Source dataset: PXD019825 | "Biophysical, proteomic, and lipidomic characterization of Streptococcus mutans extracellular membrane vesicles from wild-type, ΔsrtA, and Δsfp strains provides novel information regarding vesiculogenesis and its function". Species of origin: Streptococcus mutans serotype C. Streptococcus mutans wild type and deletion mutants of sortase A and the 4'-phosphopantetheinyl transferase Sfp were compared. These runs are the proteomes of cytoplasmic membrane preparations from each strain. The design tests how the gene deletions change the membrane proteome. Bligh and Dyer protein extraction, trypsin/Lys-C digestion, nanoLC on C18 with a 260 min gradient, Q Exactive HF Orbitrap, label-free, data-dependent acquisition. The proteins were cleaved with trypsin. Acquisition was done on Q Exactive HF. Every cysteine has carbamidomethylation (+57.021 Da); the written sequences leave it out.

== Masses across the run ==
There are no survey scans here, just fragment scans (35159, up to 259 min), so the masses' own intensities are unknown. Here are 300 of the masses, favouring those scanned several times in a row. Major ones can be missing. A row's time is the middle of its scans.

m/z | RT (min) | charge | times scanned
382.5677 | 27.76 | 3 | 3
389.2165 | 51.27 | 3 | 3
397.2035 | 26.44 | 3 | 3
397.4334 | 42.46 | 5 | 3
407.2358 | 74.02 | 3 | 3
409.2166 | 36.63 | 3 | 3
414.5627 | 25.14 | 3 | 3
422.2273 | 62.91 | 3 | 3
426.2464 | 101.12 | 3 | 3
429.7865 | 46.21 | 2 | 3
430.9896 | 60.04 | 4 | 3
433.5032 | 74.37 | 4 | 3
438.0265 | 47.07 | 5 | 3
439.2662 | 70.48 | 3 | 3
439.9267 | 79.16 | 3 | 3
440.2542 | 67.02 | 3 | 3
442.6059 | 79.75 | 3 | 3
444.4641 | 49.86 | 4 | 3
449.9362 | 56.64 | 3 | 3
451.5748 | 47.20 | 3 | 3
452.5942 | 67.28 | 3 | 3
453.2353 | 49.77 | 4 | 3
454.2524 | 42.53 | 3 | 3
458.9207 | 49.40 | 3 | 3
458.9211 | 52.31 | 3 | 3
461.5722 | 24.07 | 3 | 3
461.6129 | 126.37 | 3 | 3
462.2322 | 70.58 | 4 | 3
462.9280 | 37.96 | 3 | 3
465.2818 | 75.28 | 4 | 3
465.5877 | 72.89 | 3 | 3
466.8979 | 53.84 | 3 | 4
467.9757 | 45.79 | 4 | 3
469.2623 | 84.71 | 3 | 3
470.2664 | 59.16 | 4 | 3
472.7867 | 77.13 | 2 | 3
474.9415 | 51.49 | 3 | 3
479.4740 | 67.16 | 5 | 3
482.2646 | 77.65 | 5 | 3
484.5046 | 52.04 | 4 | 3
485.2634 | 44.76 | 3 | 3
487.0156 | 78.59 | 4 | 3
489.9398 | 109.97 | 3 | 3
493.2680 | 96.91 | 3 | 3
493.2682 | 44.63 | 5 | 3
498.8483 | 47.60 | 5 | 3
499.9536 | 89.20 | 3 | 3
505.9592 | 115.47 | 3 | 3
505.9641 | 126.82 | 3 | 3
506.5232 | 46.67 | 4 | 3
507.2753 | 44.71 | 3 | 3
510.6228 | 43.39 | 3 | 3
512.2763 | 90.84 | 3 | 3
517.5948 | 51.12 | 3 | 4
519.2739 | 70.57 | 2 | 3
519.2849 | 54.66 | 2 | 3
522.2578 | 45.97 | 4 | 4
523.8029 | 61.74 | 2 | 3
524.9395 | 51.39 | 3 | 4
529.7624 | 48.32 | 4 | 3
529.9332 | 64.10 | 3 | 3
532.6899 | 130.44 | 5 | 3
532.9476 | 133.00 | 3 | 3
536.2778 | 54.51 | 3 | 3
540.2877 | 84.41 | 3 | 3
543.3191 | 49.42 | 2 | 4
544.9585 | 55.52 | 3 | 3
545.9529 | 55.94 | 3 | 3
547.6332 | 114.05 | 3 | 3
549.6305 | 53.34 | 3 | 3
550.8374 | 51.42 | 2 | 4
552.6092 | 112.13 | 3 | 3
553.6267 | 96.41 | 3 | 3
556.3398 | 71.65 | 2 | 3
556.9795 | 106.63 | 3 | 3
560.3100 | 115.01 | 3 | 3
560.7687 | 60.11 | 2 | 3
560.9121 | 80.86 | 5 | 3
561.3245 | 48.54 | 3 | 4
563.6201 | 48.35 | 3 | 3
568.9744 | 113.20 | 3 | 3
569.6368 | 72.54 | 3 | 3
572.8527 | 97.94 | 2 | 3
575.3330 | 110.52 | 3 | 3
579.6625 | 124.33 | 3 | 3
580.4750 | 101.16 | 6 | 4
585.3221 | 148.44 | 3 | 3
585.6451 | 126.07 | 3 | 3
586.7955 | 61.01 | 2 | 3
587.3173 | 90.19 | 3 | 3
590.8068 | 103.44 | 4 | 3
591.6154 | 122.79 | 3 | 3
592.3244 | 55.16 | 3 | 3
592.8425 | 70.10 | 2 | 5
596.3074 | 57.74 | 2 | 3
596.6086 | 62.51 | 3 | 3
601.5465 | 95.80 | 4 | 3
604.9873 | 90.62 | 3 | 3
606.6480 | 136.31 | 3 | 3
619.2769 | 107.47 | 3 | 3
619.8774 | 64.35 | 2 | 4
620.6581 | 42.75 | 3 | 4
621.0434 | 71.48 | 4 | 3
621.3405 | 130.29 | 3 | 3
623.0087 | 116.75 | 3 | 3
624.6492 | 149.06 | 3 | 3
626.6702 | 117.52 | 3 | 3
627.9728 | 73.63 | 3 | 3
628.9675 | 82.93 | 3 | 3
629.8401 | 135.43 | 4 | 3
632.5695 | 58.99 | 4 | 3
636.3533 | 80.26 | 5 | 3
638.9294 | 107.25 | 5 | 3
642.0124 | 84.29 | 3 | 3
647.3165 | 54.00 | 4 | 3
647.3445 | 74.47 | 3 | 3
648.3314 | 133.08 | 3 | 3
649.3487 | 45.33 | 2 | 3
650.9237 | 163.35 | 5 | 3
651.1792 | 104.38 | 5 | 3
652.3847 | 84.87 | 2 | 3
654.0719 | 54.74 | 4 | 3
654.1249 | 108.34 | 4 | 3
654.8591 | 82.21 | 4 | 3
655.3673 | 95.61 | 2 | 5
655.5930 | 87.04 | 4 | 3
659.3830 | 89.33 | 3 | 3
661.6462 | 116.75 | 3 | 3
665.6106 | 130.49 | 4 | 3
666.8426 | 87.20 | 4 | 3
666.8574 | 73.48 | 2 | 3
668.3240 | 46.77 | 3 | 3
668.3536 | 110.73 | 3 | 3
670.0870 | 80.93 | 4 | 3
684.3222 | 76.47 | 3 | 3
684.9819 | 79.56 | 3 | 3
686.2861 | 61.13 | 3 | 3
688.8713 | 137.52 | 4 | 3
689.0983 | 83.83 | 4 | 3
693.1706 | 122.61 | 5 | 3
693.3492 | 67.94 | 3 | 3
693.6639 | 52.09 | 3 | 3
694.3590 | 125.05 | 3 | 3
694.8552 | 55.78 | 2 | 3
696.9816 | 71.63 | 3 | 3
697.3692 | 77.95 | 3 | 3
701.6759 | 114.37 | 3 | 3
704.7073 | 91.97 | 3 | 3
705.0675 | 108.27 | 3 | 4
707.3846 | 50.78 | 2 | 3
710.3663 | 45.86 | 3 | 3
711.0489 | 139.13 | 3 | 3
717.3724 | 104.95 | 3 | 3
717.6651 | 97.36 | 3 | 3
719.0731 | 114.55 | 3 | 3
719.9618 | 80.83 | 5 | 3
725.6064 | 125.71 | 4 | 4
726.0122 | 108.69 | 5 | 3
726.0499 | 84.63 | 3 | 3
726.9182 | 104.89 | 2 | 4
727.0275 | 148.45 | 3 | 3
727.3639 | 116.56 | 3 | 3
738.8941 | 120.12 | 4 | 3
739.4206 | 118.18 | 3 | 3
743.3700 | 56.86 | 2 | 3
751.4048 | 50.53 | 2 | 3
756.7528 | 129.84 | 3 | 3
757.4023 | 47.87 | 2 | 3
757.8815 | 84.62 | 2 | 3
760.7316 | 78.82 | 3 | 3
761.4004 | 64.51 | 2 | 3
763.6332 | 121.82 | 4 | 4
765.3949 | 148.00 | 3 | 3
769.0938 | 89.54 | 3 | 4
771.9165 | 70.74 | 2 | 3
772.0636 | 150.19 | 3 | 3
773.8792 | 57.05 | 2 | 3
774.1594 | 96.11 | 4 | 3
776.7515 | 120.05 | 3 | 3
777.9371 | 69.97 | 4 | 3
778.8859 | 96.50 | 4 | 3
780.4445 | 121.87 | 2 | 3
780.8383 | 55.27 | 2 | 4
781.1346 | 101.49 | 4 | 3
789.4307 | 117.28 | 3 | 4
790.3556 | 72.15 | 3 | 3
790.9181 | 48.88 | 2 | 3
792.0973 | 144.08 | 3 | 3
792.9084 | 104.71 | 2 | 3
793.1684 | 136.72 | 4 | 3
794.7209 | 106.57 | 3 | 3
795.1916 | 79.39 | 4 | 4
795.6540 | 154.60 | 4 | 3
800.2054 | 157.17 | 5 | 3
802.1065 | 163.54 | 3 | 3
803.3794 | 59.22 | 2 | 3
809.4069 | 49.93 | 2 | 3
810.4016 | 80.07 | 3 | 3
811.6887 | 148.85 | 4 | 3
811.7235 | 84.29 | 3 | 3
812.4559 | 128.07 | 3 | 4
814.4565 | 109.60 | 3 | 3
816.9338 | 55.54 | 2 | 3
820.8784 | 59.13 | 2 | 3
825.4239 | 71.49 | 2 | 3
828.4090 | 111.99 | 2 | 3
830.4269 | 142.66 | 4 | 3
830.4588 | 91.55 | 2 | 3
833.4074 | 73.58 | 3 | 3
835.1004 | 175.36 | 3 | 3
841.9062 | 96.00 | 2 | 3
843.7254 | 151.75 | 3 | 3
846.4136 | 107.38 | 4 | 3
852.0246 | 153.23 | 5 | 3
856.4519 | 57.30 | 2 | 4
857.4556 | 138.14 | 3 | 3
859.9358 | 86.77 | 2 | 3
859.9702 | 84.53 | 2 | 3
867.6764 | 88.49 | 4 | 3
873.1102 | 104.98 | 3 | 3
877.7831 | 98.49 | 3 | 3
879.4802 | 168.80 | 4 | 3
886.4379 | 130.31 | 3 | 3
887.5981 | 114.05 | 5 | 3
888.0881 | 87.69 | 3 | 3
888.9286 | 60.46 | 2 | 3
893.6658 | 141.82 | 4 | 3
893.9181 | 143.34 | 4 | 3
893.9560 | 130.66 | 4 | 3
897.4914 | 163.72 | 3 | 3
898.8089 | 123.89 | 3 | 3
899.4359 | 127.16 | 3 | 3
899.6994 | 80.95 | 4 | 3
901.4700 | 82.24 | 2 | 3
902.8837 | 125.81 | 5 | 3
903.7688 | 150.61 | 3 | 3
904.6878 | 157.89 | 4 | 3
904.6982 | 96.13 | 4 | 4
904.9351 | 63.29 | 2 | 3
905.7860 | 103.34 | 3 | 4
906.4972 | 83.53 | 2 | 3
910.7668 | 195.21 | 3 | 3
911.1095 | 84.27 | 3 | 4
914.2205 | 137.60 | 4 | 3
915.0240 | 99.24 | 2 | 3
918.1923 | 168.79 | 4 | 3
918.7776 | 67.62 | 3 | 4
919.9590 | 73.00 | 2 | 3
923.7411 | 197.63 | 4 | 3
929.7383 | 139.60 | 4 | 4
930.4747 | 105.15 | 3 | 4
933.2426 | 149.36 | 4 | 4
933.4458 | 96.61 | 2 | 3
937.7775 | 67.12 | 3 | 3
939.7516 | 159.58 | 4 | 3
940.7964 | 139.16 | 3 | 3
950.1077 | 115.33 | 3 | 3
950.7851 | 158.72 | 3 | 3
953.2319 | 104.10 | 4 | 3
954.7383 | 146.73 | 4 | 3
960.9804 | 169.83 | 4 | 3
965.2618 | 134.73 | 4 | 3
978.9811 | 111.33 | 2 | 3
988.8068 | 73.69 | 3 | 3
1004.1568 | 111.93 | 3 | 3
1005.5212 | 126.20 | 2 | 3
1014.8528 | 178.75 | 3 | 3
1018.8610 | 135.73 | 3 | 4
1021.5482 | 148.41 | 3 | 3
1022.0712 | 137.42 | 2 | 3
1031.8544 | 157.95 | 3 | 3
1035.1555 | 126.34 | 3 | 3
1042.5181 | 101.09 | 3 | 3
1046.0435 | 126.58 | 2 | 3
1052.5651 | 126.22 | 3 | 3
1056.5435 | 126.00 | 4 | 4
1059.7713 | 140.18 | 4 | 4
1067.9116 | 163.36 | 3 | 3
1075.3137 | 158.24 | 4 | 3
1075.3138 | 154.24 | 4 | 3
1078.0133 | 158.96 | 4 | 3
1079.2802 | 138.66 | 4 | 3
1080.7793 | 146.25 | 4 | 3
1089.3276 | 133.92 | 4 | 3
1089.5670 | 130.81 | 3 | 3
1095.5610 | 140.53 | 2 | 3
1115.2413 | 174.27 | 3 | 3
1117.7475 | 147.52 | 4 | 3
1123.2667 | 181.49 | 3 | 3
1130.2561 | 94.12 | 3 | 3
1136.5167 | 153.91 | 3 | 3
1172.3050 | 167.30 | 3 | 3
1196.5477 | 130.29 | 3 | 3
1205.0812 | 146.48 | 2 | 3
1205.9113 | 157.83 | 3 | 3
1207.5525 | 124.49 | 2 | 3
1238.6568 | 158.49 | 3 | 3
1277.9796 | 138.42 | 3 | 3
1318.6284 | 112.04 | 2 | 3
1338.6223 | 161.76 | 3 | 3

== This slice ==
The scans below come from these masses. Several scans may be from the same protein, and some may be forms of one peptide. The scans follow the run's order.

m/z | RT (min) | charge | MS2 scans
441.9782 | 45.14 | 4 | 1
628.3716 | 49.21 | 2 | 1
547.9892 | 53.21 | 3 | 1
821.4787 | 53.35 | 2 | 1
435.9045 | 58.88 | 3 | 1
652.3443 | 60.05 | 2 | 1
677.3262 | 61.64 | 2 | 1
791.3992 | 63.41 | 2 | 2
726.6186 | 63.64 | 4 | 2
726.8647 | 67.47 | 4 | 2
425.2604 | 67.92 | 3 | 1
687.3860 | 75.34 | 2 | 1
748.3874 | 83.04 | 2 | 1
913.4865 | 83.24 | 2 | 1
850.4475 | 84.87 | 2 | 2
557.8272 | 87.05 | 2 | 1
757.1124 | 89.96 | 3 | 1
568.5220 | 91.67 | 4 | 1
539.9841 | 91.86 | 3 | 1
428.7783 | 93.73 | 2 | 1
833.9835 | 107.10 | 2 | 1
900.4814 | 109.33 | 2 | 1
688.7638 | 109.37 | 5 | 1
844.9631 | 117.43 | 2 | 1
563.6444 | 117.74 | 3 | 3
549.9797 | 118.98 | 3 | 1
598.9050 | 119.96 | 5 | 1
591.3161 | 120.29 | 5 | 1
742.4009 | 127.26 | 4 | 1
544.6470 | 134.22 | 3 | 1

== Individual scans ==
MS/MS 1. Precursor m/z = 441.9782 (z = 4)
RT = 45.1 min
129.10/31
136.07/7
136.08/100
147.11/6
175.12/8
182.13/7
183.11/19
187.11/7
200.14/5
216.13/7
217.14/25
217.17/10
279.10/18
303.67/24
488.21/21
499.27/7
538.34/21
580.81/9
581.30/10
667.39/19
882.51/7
Fragment matches:
y1: 175.12
y4: 538.34
y5: 667.39
y7: 882.51
y8^2: 499.27
y9^2: 580.81
b4-18: 488.21
a2: 200.14
internal SK: 216.13
internal YD: 279.10
imm(Y): 136.08
Assignment: QVYDVYDSKEHLLR (confidence 0.90)
Protein: Exodeoxyribonuclease 7 large subunit (xseA, Q8DVB5)

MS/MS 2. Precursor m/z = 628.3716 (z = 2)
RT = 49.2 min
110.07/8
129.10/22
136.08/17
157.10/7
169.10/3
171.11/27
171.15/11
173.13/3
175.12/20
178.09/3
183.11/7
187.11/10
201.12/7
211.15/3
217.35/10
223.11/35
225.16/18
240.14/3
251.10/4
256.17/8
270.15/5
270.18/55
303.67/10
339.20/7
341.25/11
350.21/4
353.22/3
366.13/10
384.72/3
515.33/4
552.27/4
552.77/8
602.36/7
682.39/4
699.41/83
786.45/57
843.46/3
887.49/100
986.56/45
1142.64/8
Fragment matches:
y1: 175.12
y5: 515.33
y6: 602.36
y7: 699.41
y7^2: 350.21
y8: 786.45
y9: 887.49
y10: 986.56
y12: 1142.64
b2: 171.11
b3: 270.18
y7-17: 682.39
y8-18^2: 384.72
internal GV-28: 129.10
internal GV: 157.10
internal VT-28: 173.13
internal VT-18: 183.11
internal VT: 201.12
internal GVV: 256.17
Assignment: IGVVTSPSGAVIR (confidence 0.99)
Protein: Exodeoxyribonuclease 7 large subunit (xseA, Q8DVB5)

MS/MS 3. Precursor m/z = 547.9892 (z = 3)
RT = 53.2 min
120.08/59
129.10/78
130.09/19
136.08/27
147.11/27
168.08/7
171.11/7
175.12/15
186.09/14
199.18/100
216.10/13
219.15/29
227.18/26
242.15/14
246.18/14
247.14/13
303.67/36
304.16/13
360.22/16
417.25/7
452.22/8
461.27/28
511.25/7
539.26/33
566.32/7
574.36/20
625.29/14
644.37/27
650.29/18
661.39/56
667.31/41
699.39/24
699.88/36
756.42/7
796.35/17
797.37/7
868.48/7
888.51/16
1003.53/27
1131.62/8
Fragment matches:
y1: 147.11
y2: 246.18
y3: 360.22
y4: 461.27
y5: 574.36
y6: 661.39
y8: 888.51
y9: 1003.53
y10: 1131.62
y10^2: 566.32
y12^2: 644.37
b2: 227.18
b8: 868.48
y1-18: 129.10
y1-17: 130.09
y13-18^2: 699.39
y13-17^2: 699.88
y14-17^2: 756.42
a2: 199.18
internal QG: 186.09
internal TN: 216.10
internal LQ: 242.15
Assignment: ILQGVKDNLSLTNVK (confidence 0.99)
Protein: PTS mannose/fructose/sorbose transporter family subunit IID (IGS65_009085, A0AAX1K2R3)

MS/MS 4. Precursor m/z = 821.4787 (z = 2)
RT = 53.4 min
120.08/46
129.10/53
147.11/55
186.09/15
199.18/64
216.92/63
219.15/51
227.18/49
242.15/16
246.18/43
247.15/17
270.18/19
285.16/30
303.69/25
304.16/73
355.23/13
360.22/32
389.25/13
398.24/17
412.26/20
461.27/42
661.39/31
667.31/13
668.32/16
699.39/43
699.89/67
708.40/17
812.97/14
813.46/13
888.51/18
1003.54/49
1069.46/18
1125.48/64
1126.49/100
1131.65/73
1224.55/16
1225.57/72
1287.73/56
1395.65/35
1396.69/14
The same neutral mass as scan 3, in a different charge state and at about the same time. Recurring here: that scan's y1, y2, y3, y4, y6, y8, y9 and y10.
Fragment matches:
y1: 147.11
y2: 246.18
y3: 360.22
y4: 461.27
y6: 661.39
y8: 888.51
y9: 1003.54
y10: 1131.65
y12: 1287.73
y13^2: 708.40
b2: 227.18
b3: 355.23
b4: 412.26
y1-18: 129.10
y13-18^2: 699.39
y13-17^2: 699.89
a2: 199.18
precursor-17^2: 812.97
internal QG: 186.09
internal LQ: 242.15
internal QGV: 285.16
internal LQGV: 398.24
Assignment: ILQGVKDNLSLTNVK (confidence 0.99)
Protein: PTS mannose/fructose/sorbose transporter family subunit IID (IGS65_009085, A0AAX1K2R3)

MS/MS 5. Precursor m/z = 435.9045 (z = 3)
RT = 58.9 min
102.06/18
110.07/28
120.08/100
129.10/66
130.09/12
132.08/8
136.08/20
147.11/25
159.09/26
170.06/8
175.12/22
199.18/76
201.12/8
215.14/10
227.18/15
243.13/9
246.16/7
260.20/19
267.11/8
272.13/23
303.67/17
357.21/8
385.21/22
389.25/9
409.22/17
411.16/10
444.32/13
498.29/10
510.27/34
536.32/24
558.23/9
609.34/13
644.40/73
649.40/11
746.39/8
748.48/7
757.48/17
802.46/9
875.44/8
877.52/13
Fragment matches:
y1: 175.12
y3: 389.25
y4: 536.32
y5: 649.40
y6: 748.48
y7: 877.52
b5: 558.23
internal SGHE: 411.16
imm(E): 102.06
imm(H): 110.07
imm(F): 120.08
Assignment: FSGHEVIFTLR (confidence 0.99)
Protein: 3-dehydroquinate dehydratase (aroD, Q8DUW4)
Probably co-isolated: LIAEALLK/2 at m/z 435.79, with y1 147.11, b2 227.18, y2 260.20, y4 444.32, b5 498.29, y6 644.40, y7 757.48

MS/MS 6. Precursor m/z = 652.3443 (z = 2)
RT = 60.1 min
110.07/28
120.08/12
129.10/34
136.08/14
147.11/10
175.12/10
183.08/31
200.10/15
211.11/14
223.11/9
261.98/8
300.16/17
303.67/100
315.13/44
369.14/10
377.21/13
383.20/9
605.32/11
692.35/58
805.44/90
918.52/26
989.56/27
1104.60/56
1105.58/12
Fragment matches:
y1: 175.12
y3: 377.21
y5: 605.32
y6: 692.35
y7: 805.44
y8: 918.52
y9: 989.56
y10: 1104.60
b2: 200.10
b3: 315.13
b2-17: 183.08
b4-17: 369.14
internal DAL: 300.16
Assignment: AQDALLSLDTTR (confidence 0.99)
Protein: Exodeoxyribonuclease 7 large subunit (xseA, Q8DVB5)

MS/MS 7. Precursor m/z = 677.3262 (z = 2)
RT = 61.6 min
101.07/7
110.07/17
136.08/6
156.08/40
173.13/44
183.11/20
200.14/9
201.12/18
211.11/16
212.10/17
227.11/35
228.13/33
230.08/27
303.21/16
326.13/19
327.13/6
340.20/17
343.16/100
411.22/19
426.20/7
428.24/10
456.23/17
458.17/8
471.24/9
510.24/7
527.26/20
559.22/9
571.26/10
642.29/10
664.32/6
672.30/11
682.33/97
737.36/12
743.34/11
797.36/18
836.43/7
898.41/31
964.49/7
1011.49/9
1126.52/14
Fragment matches:
y2: 303.21
y5: 664.32
b4-18: 426.20
Assignment: SENIFVMDDKR (confidence 0.60); else something unlisted (confidence 0.40)
Protein: Homoserine O-acetyltransferase (metAA, Q8DT96), if the peptide is right

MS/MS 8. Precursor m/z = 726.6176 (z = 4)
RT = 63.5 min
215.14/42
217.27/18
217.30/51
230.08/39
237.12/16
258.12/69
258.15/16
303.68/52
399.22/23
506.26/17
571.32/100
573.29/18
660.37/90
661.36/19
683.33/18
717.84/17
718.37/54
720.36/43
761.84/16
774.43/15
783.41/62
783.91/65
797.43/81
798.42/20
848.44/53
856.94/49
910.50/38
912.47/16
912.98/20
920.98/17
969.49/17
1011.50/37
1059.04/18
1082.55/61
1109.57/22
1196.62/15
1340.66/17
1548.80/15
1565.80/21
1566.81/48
Fragment matches:
y6: 660.37
y7: 797.43
y7^2: 399.22
y8: 910.50
y12: 1340.66
y14: 1565.80
y14^2: 783.41
y15^2: 856.94
y16^2: 920.98
y18^2: 1059.04
y19^2: 1109.57
b2: 215.14
y2-17: 258.15
y14-17: 1548.80
y15-17^2: 848.44
y16-17^2: 912.47
internal ND: 230.08
internal TYIQ: 506.26
y14^2 M+1: 783.91
y16-17^2 M+1: 912.98
Assignment: LTNDNGATYIQFPKDSEVIHSGQLQK (confidence 0.90)
Protein: PTS mannose/fructose/sorbose transporter family subunit IID (IGS65_009085, A0AAX1K2R3)

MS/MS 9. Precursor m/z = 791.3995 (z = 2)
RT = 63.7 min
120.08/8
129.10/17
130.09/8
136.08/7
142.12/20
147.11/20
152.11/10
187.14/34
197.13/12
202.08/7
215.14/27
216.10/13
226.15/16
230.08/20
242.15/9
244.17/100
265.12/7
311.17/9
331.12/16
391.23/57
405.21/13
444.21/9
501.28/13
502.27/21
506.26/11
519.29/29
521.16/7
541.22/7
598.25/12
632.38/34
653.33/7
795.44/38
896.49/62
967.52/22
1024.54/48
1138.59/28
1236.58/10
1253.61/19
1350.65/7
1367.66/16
Fragment matches:
y1: 147.11
y2: 244.17
y3: 391.23
y4: 519.29
y5: 632.38
y6: 795.44
y7: 896.49
y8: 967.52
y9: 1024.54
y10: 1138.59
y11: 1253.61
y12: 1367.66
b2: 215.14
b4: 444.21
y1-18: 129.10
y1-17: 130.09
y2-18: 226.15
y4-18: 501.28
y4-17: 502.27
y11-17: 1236.58
b2-18: 197.13
b3-18: 311.17
b5-17: 541.22
b6-17: 598.25
a2: 187.14
internal ND-28: 202.08
internal TN: 216.10
internal ND: 230.08
internal IQ: 242.15
internal TY: 265.12
internal TND: 331.12
internal YIQ: 405.21
internal TYIQ: 506.26
imm(F): 120.08
imm(Y): 136.08
Assignment: LTNDNGATYIQFPK (confidence 0.99)
Protein: PTS mannose/fructose/sorbose transporter family subunit IID (IGS65_009085, A0AAX1K2R3)

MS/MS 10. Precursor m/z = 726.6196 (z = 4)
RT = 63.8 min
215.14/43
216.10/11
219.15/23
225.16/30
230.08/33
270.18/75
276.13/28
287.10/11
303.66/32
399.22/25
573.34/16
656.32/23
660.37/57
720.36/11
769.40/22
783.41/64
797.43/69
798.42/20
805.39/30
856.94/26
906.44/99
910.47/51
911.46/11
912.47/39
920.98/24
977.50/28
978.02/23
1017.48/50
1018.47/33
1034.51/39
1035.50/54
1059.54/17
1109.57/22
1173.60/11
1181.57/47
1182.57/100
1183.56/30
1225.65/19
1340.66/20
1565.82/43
Same precursor as scan 8 and at about the same time. The peaks in common include that scan's y7, y7^2, y12, y14, y14^2, y15^2, y16^2 and y19^2.
Fragment matches:
y5: 573.34
y6: 660.37
y7: 797.43
y7^2: 399.22
y11: 1225.65
y12: 1340.66
y14: 1565.82
y14^2: 783.41
y15^2: 856.94
y16^2: 920.98
y19^2: 1109.57
y21^2: 1173.60
b2: 215.14
y16-17^2: 912.47
internal DNG: 287.10
internal PKDSEV: 656.32
Assignment: LTNDNGATYIQFPKDSEVIHSGQLQK (confidence 0.90)
Protein: PTS mannose/fructose/sorbose transporter family subunit IID (IGS65_009085, A0AAX1K2R3)

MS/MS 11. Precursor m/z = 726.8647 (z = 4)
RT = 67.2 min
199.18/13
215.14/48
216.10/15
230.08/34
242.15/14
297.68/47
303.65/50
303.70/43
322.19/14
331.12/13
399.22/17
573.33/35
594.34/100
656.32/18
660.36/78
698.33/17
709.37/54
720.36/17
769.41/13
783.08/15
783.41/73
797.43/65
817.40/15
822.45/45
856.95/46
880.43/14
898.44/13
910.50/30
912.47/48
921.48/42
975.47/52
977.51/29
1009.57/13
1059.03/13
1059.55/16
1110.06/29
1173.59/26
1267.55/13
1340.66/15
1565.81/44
Compared with scan 10, the neutral mass is about 0.98 Da heavier. The peaks in common include that scan's y5, y6, y7, y7^2, y12, y14, y14^2 and y15^2. Moved by the same mass, divided by the ion's charge: scan 10's y16^2 to 921.48, y19^2 to 1110.06.
Fragment matches:
y5: 573.33
y6: 660.36
y7: 797.43
y7^2: 399.22
y8: 910.50
y9: 1009.57
y12: 1340.66
y14: 1565.81
y14^2: 783.41
y15^2: 856.95
y16^2: 921.48
y18^2: 1059.55
y19^2: 1110.06
y21^3: 783.08
b2: 215.14
y16-18^2: 912.47
internal TN: 216.10
internal ND: 230.08
internal QL: 242.15
internal TND: 331.12
internal PKDSEV: 656.32
Assignment: LTNDNGATYIQ[+0.9840]FPKDSEVIHSGQLQK (confidence 0.55); else LTNDN[+0.9840]GATYIQFPKDSEVIHSGQLQK (confidence 0.30); else LTN[+0.9840]DNGATYIQFPKDSEVIHSGQLQK (confidence 0.10)
Protein: PTS mannose/fructose/sorbose transporter family subunit IID (IGS65_009085, A0AAX1K2R3)

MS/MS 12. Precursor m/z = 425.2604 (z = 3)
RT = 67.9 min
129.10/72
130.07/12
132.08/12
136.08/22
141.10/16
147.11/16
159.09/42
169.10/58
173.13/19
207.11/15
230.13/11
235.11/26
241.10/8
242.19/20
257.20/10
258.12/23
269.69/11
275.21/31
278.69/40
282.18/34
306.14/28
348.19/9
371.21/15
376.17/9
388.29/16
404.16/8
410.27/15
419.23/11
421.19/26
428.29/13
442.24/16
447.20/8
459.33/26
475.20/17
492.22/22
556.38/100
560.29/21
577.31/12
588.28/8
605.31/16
Fragment matches:
y1: 147.11
y2: 275.21
y3: 388.29
y4: 459.33
y5: 556.38
y5^2: 278.69
b2: 258.12
b3: 421.19
b4: 492.22
b5: 605.31
y1-18: 129.10
y2-18: 257.20
a2: 230.13
a5: 577.31
internal PA-28: 141.10
internal PA: 169.10
internal AY-28: 207.11
internal AY: 235.11
internal IK: 242.19
internal IPA: 282.18
internal AYA: 306.14
internal YAL: 348.19
internal PAIK: 410.27
internal AYAL: 419.23
imm(Y): 136.08
imm(W): 159.09
Assignment: WAYALIPAIKK (confidence 0.99)
Protein: PTS mannose/fructose/sorbose transporter family subunit IID (IGS65_009085, A0AAX1K2R3)

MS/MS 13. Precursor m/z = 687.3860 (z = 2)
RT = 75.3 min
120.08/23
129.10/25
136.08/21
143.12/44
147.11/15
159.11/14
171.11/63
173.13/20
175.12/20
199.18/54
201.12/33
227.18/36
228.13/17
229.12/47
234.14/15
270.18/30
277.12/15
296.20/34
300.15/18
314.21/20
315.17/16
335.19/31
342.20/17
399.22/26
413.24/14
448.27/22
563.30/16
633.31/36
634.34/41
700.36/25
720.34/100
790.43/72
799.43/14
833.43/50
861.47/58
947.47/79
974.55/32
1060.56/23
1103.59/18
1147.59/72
Fragment matches:
y1: 175.12
y5: 633.31
y6: 720.34
y7: 833.43
y8: 947.47
y9: 1060.56
y10: 1147.59
b2: 227.18
b3: 314.21
b3-18: 296.20
a2: 199.18
internal SLN: 315.17
Assignment: LLSLNLSGCIQR (confidence 0.90)
Protein: a variant or close relative of Exodeoxyribonuclease 7 large subunit (xseA, Q8DVB5)
Probably co-isolated: AVVELAGVADITSK/2 at m/z 686.89, with y1 147.11, b2 171.11, y2 234.14, b3 270.18, y3 335.19, b4 399.22, y4 448.27, y5 563.30, y6 634.34, y8 790.43, y9 861.47, y10 974.55, y11 1103.59

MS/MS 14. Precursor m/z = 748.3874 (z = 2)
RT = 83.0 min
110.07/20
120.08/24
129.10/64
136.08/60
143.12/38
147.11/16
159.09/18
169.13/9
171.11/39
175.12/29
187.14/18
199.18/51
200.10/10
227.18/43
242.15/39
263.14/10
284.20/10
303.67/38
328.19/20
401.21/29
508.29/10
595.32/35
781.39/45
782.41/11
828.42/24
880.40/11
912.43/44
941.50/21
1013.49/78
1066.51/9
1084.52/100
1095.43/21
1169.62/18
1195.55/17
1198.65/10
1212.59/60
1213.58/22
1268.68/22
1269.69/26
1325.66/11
Fragment matches:
y1: 175.12
y4: 508.29
y5: 595.32
y6: 781.39
y7: 912.43
y8: 1013.49
y9: 1084.52
y10: 1212.59
y11: 1325.66
b2: 171.11
b3: 284.20
y9-18: 1066.51
y10-17: 1195.55
a2: 143.12
internal QA: 200.10
internal IQ: 242.15
imm(Y): 136.08
imm(W): 159.09
Assignment: AVIQATMWSGIYR (confidence 0.99)
Protein: Exodeoxyribonuclease 7 large subunit (xseA, Q8DVB5)

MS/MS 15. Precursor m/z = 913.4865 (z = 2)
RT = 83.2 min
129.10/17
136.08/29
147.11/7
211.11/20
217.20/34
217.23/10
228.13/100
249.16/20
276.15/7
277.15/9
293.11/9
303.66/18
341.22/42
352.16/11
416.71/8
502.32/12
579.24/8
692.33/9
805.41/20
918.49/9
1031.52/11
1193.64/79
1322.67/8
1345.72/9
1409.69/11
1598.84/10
Fragment matches:
y1: 147.11
y2: 276.15
y4: 502.32
y11: 1193.64
y12: 1322.67
y14: 1598.84
b2: 228.13
b3: 341.22
y1-18: 129.10
b2-17: 211.11
internal LY-28: 249.16
internal LY: 277.15
internal YE: 293.11
internal PSGSYS: 579.24
imm(Y): 136.08
Assignment: VQLYEPSGSYSIIIEK (confidence 0.90)
Protein: Exodeoxyribonuclease 7 large subunit (xseA, Q8DVB5)

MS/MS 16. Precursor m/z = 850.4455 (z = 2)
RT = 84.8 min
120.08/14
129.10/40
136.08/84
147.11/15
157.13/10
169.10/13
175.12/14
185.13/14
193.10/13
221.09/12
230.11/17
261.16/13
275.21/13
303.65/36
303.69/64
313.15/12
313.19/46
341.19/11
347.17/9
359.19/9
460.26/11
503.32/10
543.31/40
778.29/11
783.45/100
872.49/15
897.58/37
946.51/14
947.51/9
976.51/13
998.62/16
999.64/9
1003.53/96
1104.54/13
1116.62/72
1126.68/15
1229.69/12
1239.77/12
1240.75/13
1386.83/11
Fragment matches:
y1: 175.12
y8: 783.45
y9: 946.51
y10: 1003.53
y11: 1116.62
y12: 1229.69
b2: 221.09
a2: 193.10
imm(Y): 136.08
Assignment: GYSYILGYPVAGGNIR (confidence 0.90)
Protein: 2-dehydropantoate 2-reductase (IGS65_006385, A0AAX1K1A5)

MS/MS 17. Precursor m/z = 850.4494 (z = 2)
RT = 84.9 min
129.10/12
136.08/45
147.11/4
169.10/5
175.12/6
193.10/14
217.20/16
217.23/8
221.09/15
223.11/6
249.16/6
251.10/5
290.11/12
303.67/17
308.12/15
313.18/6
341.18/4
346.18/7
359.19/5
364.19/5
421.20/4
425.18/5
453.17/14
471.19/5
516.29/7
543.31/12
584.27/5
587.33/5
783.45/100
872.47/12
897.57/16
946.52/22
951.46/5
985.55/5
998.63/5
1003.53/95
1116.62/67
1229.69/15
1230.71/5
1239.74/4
Same precursor as scan 16 and at about the same time. Shared peaks include that scan's b2, y1, y8, y9, y10, y11 and y12.
Fragment matches:
y1: 175.12
y5: 516.29
y6: 587.33
y8: 783.45
y9: 946.52
y10: 1003.53
y11: 1116.62
y12: 1229.69
b2: 221.09
b3: 308.12
b4: 471.19
b5: 584.27
b3-18: 290.11
b4-18: 453.17
a2: 193.10
internal YS-28: 223.11
internal YS: 251.10
internal SYI-18: 346.18
internal SYI: 364.19
imm(Y): 136.08
Assignment: GYSYILGYPVAGGNIR (confidence 0.90)
Protein: 2-dehydropantoate 2-reductase (IGS65_006385, A0AAX1K1A5)

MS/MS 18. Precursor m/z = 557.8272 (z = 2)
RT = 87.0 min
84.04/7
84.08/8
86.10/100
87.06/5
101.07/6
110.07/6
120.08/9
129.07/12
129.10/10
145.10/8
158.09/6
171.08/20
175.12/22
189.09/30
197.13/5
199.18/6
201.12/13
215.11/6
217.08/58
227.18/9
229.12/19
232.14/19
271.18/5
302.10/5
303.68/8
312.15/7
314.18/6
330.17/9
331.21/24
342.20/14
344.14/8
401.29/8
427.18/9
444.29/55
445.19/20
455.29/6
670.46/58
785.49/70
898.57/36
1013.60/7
Fragment matches:
y1: 175.12
y2: 232.14
y3: 331.21
y4: 444.29
y6: 670.46
y7: 785.49
y8: 898.57
y9: 1013.60
b2: 217.08
b3: 330.17
b4: 445.19
y1-17: 158.09
y2-17: 215.11
b3-18: 312.15
b4-18: 427.18
a2: 189.09
internal LL-28: 199.18
internal DL-28: 201.12
internal LL: 227.18
internal DL: 229.12
internal LDL: 342.20
internal DLD: 344.14
internal LDLL: 455.29
imm(L/I): 86.10
Assignment: TDLDLLIVGR (confidence 0.99)
Protein: Exodeoxyribonuclease 7 large subunit (xseA, Q8DVB5)

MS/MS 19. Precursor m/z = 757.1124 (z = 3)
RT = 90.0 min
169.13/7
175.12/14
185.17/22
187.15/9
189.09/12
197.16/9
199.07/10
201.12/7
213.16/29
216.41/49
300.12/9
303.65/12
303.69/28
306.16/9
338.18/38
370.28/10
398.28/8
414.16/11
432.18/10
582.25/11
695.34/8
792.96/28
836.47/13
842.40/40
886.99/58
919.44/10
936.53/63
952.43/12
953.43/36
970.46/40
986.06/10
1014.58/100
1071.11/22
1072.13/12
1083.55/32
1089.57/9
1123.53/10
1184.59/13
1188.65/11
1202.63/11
Fragment matches:
y1: 175.12
y15^2: 792.96
y16^2: 836.47
y17^2: 886.99
y18^2: 936.53
y19^2: 986.06
y20^2: 1014.58
y21^2: 1071.11
b4: 398.28
a4: 370.28
Assignment: KIGVVTSPSGAVIRDIITTVSR (confidence 0.90)
Protein: Exodeoxyribonuclease 7 large subunit (xseA, Q8DVB5)
Probably co-isolated: DTNTLQFIEDYR/2 at m/z 757.86, with y4 582.25, y5 695.34, y6 842.40, y7 970.46, y8 1083.55, y9 1184.59

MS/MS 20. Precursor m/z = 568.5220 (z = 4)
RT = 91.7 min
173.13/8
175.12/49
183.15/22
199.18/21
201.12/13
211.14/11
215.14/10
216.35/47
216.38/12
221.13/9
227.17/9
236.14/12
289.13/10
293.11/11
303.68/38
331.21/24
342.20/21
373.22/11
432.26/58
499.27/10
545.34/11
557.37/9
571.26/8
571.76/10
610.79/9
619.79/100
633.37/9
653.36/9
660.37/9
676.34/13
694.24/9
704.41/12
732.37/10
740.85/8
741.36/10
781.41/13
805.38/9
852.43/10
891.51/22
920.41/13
Fragment matches: none
Assignment: unknown

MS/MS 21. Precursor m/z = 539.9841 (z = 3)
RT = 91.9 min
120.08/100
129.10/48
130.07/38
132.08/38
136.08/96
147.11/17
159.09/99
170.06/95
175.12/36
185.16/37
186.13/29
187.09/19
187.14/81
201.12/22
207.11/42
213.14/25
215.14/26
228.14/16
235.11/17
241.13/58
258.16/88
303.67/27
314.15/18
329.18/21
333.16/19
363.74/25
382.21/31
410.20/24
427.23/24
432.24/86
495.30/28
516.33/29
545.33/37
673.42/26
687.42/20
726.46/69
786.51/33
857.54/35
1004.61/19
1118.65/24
Fragment matches:
y1: 147.11
y4: 432.24
y5: 545.33
y6: 673.42
y7: 786.51
y8: 857.54
y9: 1004.61
y10: 1118.65
y1-18: 129.10
a2: 258.16
internal TIN: 329.18
internal NFA: 333.16
imm(F): 120.08
imm(W): 159.09
Assignment: WVTINFALKLPSTK (confidence 0.99)
Protein: PTS mannose/fructose/sorbose transporter family subunit IID (IGS65_009085, A0AAX1K2R3)

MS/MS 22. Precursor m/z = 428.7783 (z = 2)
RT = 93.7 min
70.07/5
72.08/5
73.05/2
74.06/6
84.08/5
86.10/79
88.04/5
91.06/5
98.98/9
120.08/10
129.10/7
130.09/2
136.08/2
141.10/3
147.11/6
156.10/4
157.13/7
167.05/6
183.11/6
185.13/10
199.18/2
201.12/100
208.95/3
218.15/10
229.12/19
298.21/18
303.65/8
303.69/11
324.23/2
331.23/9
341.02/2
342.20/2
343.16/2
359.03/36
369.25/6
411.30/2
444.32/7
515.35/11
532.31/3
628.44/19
Fragment matches:
y1: 147.11
y2: 218.15
y3: 331.23
y4: 444.32
y5: 515.35
y6: 628.44
b2: 229.12
b3: 342.20
y1-18: 129.10
y1-17: 130.09
a1: 88.04
a2: 201.12
internal LA-28: 157.13
internal LA: 185.13
internal ILA: 298.21
internal ALLA: 369.25
internal ILAL: 411.30
imm(K-17): 84.08
imm(L/I): 86.10
Assignment: DILALLAK (confidence 0.99)
Protein: Response regulator transcription factor (IGS65_005485, A0AAX1K0J3)

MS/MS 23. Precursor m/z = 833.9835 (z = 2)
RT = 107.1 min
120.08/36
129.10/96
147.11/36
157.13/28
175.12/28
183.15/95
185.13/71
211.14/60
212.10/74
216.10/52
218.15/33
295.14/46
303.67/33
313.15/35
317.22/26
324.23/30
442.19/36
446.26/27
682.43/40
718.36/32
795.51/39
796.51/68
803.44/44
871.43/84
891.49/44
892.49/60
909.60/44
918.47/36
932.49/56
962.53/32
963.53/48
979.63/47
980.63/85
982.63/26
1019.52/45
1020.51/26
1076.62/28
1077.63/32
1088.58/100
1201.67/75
Fragment matches:
y1: 147.11
y6: 718.36
y8: 932.49
y10: 1088.58
y11: 1201.67
b2: 185.13
y1-18: 129.10
a2: 157.13
internal PIL: 324.23
Assignment: IAAPILGVTLALEEEK (confidence 0.90)
Protein: PTS mannose/fructose/sorbose transporter family subunit IID (IGS65_009085, A0AAX1K2R3)

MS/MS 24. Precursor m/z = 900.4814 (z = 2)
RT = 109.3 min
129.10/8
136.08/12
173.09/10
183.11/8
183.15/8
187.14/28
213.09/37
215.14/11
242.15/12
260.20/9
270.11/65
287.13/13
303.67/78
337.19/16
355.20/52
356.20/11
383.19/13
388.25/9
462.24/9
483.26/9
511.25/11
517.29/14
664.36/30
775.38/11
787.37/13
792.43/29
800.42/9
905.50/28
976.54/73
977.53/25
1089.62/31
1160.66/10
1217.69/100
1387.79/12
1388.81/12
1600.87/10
Fragment matches: none
Assignment: not identified

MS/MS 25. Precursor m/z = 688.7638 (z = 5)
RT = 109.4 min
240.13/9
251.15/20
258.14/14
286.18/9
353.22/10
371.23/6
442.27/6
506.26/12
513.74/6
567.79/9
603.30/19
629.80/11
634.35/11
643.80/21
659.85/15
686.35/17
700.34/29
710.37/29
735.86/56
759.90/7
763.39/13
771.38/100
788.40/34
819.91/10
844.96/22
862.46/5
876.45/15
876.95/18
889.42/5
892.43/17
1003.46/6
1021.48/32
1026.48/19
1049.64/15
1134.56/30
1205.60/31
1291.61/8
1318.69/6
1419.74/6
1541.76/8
Fragment matches:
y5: 506.26
y6: 634.35
y7: 763.39
y8: 892.43
y9: 1021.48
y10: 1134.56
y10^2: 567.79
y11: 1205.60
y11^2: 603.30
y12: 1318.69
y12^2: 659.85
y13: 1419.74
y13^2: 710.37
y14^2: 759.90
y16^2: 844.96
b2: 251.15
b7: 889.42
b8: 1026.48
b8^2: 513.74
b10^2: 643.80
b11^2: 700.34
b12^2: 735.86
b13: 1541.76
b13^2: 771.38
b14^2: 819.91
b15^2: 876.45
internal AAP: 240.13
internal EK: 258.14
internal TLA: 286.18
internal IAAP: 353.22
internal LGVT: 371.23
b15^2 M+1: 876.95
Assignment: HLEFFNTHPYIAAPILGVTLALEEEKSNGTK (confidence 0.99)
Protein: PTS mannose/fructose/sorbose transporter family subunit IID (IGS65_009085, A0AAX1K2R3)

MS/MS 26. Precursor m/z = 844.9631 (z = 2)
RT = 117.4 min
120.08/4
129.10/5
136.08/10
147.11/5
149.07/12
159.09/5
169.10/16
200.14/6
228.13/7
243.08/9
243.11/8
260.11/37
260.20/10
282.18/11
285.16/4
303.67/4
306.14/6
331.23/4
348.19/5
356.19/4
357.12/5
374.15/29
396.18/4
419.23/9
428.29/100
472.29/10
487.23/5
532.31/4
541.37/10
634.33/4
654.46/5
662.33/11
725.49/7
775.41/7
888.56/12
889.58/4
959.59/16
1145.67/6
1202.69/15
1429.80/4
Fragment matches:
y1: 147.11
y2: 260.20
y3: 331.23
y4: 428.29
y5: 541.37
y6: 654.46
y7: 725.49
y8: 888.56
y9: 959.59
y10: 1145.67
y11: 1202.69
b2: 260.11
b3: 374.15
b4: 487.23
y1-18: 129.10
b2-17: 243.08
b3-17: 357.12
internal PA: 169.10
internal NL-28: 200.14
internal NL: 228.13
internal QN: 243.11
internal IPA: 282.18
internal NLG: 285.16
internal AYA: 306.14
internal YAL: 348.19
internal QNL: 356.19
internal AYAL: 419.23
imm(Y): 136.08
imm(W): 159.09
Assignment: MQNLGWAYALIPAIK (confidence 0.99)
Protein: PTS mannose/fructose/sorbose transporter family subunit IID (IGS65_009085, A0AAX1K2R3)

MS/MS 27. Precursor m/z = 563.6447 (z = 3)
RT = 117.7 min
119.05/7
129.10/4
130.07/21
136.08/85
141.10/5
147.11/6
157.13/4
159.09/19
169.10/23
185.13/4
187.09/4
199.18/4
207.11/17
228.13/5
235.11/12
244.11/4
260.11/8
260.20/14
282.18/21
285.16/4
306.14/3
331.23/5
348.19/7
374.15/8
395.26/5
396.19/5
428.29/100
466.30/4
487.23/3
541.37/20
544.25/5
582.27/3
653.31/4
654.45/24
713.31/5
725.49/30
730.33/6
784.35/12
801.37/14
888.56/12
The same neutral mass as scan 26, in a different charge state and at about the same time. The peaks in common include that scan's y1, y2, y3, y4, y5, y6, y7 and y8.
Fragment matches:
y1: 147.11
y2: 260.20
y3: 331.23
y4: 428.29
y5: 541.37
y6: 654.45
y7: 725.49
y8: 888.56
b2: 260.11
b3: 374.15
b4: 487.23
b5: 544.25
b6: 730.33
b7: 801.37
y1-18: 129.10
b6-17: 713.31
b7-17: 784.35
internal PA-28: 141.10
internal AL-28: 157.13
internal PA: 169.10
internal AL: 185.13
internal AY-28: 207.11
internal NL: 228.13
internal AY: 235.11
internal GW: 244.11
internal IPA: 282.18
internal NLG: 285.16
internal AYA: 306.14
internal YAL: 348.19
internal ALIP: 395.26
imm(Y): 136.08
imm(W): 159.09
Assignment: MQNLGWAYALIPAIK (confidence 0.99)
Protein: PTS mannose/fructose/sorbose transporter family subunit IID (IGS65_009085, A0AAX1K2R3)

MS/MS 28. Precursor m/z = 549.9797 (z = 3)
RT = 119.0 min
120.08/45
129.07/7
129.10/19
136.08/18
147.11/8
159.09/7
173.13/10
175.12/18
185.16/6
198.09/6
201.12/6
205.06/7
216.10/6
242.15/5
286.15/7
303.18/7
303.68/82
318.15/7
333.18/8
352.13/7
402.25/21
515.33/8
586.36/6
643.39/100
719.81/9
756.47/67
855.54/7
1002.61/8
Fragment matches:
y1: 175.12
y2: 303.18
y3: 402.25
y4: 515.33
y5: 586.36
y6: 643.39
y7: 756.47
y8: 855.54
y9: 1002.61
b2: 129.07
b3: 216.10
y2-17: 286.15
b3-18: 198.09
internal SI-28: 173.13
internal SI: 201.12
internal GM[+15.9949]: 205.06
internal IGA: 242.15
internal LGM[+15.9949]: 318.15
internal GM[+15.9949]F: 352.13
imm(F): 120.08
Assignment: GASILGM[+15.9949]FVIGALVQR (confidence 0.99)
Protein: PTS mannose/fructose/sorbose transporter family subunit IID (IGS65_009085, A0AAX1K2R3)

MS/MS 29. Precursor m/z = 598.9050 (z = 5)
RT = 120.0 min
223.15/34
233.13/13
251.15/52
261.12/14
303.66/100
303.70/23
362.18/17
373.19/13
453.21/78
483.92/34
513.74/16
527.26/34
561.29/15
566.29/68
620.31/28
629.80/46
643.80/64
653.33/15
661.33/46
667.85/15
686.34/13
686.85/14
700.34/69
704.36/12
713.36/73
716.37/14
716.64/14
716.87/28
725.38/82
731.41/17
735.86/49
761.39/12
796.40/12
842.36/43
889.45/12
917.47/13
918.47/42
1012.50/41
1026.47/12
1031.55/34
Fragment matches:
y11^2: 620.31
y13^2: 725.38
y15^2: 796.40
b2: 251.15
b4: 527.26
b8: 1026.47
b8^2: 513.74
b10^2: 643.80
b11^2: 700.34
b12^2: 735.86
y12-18^2: 667.85
y13-18^2: 716.37
y13-17^2: 716.87
b3-18: 362.18
a2: 223.15
Assignment: HLEFFNTHPYIAAPILGVTLALEEEK plus a calcium ion in place of two protons (+37.947 Da), site not determined (confidence 0.40); else something unlisted (confidence 0.60)
Protein: PTS mannose/fructose/sorbose transporter family subunit IID (IGS65_009085, A0AAX1K2R3), if the peptide is right

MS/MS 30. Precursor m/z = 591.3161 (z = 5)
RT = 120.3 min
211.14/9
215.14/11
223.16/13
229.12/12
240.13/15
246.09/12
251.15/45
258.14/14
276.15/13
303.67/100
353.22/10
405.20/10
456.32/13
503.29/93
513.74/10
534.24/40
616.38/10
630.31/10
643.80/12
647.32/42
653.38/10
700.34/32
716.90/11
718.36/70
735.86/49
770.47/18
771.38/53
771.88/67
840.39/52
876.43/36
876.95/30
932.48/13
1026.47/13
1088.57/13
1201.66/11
Against scan 25, this peptide measures about 487.24 Da lighter. Recurring here: that scan's b2, b8, b8^2, b10^2, b11^2, b12^2, b13^2 and b15^2. Shifted by that mass: scan 25's y7 to 276.15 (y2 here), y8 to 405.20 (y3 here), y9 to 534.24 (y4 here), y10 to 647.32 (y5 here), y11 to 718.36 (y6 here).
Fragment matches:
y2: 276.15
y3: 405.20
y4: 534.24
y5: 647.32
y6: 718.36
y8: 932.48
y10: 1088.57
y11: 1201.66
b2: 251.15
b8: 1026.47
b8^2: 513.74
b10^2: 643.80
b11^2: 700.34
b12^2: 735.86
b13^2: 771.38
b15^2: 876.43
y2-18: 258.14
a2: 223.16
internal PI: 211.14
internal TL: 215.14
internal AAP: 240.13
internal IAAP: 353.22
b13^2 M+1: 771.88
Assignment: HLEFFNTHPYIAAPILGVTLALEEEK (confidence 0.99)
Protein: PTS mannose/fructose/sorbose transporter family subunit IID (IGS65_009085, A0AAX1K2R3)

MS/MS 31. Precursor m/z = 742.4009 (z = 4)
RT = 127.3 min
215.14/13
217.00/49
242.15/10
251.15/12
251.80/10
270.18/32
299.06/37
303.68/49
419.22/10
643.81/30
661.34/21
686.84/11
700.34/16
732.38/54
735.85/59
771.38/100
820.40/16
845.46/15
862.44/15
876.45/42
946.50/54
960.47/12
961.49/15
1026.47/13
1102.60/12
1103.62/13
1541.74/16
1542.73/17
Fragment matches:
y3: 419.22
y5: 661.34
y6: 732.38
y7: 845.46
y8: 946.50
y10: 1102.60
b2: 251.15
b8: 1026.47
b10^2: 643.81
b11^2: 700.34
b12^2: 735.85
b13: 1541.74
b13^2: 771.38
b15^2: 876.45
b17^2: 961.49
internal TL: 215.14
internal LGV: 270.18
Assignment: HLEFFNTHPYIAAPILGVTLALEE[+14.0157]EK (confidence 0.40); else HLEFFNTHPYIAAPILGVTLALEEE[+14.0157]K (confidence 0.40); else HLEFFNTHPYIAAPILGVTLALE[+14.0157]EEK (confidence 0.05)
Protein: PTS mannose/fructose/sorbose transporter family subunit IID (IGS65_009085, A0AAX1K2R3)

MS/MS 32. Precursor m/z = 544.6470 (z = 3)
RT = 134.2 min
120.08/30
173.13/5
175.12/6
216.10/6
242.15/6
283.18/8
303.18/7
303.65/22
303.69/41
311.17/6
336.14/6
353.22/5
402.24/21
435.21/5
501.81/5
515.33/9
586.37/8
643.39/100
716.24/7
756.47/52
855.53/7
Relative to scan 28, the neutral mass is about 16.00 Da lighter. Shared peaks include scan 28's y1, y2, y3, y4, y5, y6, y7 and y8.
Fragment matches:
y1: 175.12
y2: 303.18
y3: 402.24
y4: 515.33
y5: 586.37
y6: 643.39
y7: 756.47
y8: 855.53
y9^2: 501.81
b3: 216.10
b4-18: 311.17
internal IGA: 242.15
internal GMF: 336.14
internal GMFV: 435.21
imm(F): 120.08
Assignment: GASILGMFVIGALVQR (confidence 0.99)
Protein: PTS mannose/fructose/sorbose transporter family subunit IID (IGS65_009085, A0AAX1K2R3)

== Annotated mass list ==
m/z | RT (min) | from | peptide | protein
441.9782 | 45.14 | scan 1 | QVYDVYDSKEHLLR | xseA
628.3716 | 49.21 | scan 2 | IGVVTSPSGAVIR | xseA
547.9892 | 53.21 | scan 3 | ILQGVKDNLSLTNVK | PTS mannose/fructose/sorbose transporter family subunit IID (A0AAX1K2R3)
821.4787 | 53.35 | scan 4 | ILQGVKDNLSLTNVK | PTS mannose/fructose/sorbose transporter family subunit IID (A0AAX1K2R3)
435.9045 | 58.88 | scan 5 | FSGHEVIFTLR | aroD
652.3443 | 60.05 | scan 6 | AQDALLSLDTTR | xseA
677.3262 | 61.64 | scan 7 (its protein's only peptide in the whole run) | SENIFVMDDKR (uncertain) | metAA, if the peptide is right (rests on one peptide)
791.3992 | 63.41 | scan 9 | LTNDNGATYIQFPK | PTS mannose/fructose/sorbose transporter family subunit IID (A0AAX1K2R3)
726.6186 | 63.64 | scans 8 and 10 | LTNDNGATYIQFPKDSEVIHSGQLQK | PTS mannose/fructose/sorbose transporter family subunit IID (A0AAX1K2R3)
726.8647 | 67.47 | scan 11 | LTNDNGATYIQ[+0.9840]FPKDSEVIHSGQLQK (site uncertain) | PTS mannose/fructose/sorbose transporter family subunit IID (A0AAX1K2R3)
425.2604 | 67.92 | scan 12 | WAYALIPAIKK | PTS mannose/fructose/sorbose transporter family subunit IID (A0AAX1K2R3)
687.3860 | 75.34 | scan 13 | LLSLNLSGCIQR | a variant or close relative of xseA
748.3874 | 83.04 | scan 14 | AVIQATMWSGIYR | xseA
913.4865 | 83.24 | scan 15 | VQLYEPSGSYSIIIEK | xseA
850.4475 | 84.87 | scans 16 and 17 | GYSYILGYPVAGGNIR | 2-dehydropantoate 2-reductase (A0AAX1K1A5)
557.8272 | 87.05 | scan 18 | TDLDLLIVGR | xseA
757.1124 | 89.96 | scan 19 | KIGVVTSPSGAVIRDIITTVSR | xseA
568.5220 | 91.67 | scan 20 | no label | -
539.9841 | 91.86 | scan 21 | WVTINFALKLPSTK | PTS mannose/fructose/sorbose transporter family subunit IID (A0AAX1K2R3)
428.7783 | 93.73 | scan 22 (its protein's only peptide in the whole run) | DILALLAK | Response regulator transcription factor (A0AAX1K0J3) (rests on one peptide)
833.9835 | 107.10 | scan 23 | IAAPILGVTLALEEEK | PTS mannose/fructose/sorbose transporter family subunit IID (A0AAX1K2R3)
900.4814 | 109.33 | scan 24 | no label | -
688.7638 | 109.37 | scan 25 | HLEFFNTHPYIAAPILGVTLALEEEKSNGTK | PTS mannose/fructose/sorbose transporter family subunit IID (A0AAX1K2R3)
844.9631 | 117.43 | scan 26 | MQNLGWAYALIPAIK | PTS mannose/fructose/sorbose transporter family subunit IID (A0AAX1K2R3)
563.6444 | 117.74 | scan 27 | MQNLGWAYALIPAIK | PTS mannose/fructose/sorbose transporter family subunit IID (A0AAX1K2R3)
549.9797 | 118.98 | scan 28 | GASILGM[+15.9949]FVIGALVQR | PTS mannose/fructose/sorbose transporter family subunit IID (A0AAX1K2R3)
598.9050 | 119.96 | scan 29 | HLEFFNTHPYIAAPILGVTLALEEEK with a calcium ion in place of two protons (+37.947 Da) (unlocalised) (only a guess) | PTS mannose/fructose/sorbose transporter family subunit IID (A0AAX1K2R3), if the peptide is right
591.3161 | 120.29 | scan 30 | HLEFFNTHPYIAAPILGVTLALEEEK | PTS mannose/fructose/sorbose transporter family subunit IID (A0AAX1K2R3)
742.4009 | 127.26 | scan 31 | HLEFFNTHPYIAAPILGVTLALEE[+14.0157]EK (site uncertain) | PTS mannose/fructose/sorbose transporter family subunit IID (A0AAX1K2R3)
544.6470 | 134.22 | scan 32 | GASILGMFVIGALVQR | PTS mannose/fructose/sorbose transporter family subunit IID (A0AAX1K2R3)

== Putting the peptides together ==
- Scans 1, 2, 6, 13, 14, 15, 18 and 19: 8 peptides of Exodeoxyribonuclease 7 large subunit (xseA, Q8DVB5) or of its close relatives.
- Scans 3, 4, 8, 9, 10, 11, 12, 21, 23, 25, 26, 27, 28, 30, 31 and 32: 10 peptides of PTS mannose/fructose/sorbose transporter family subunit IID (IGS65_009085, A0AAX1K2R3). These scans cover residues 31-46, 61-91 and 184-254 of its 308 residues. Scan 29 may belong here too.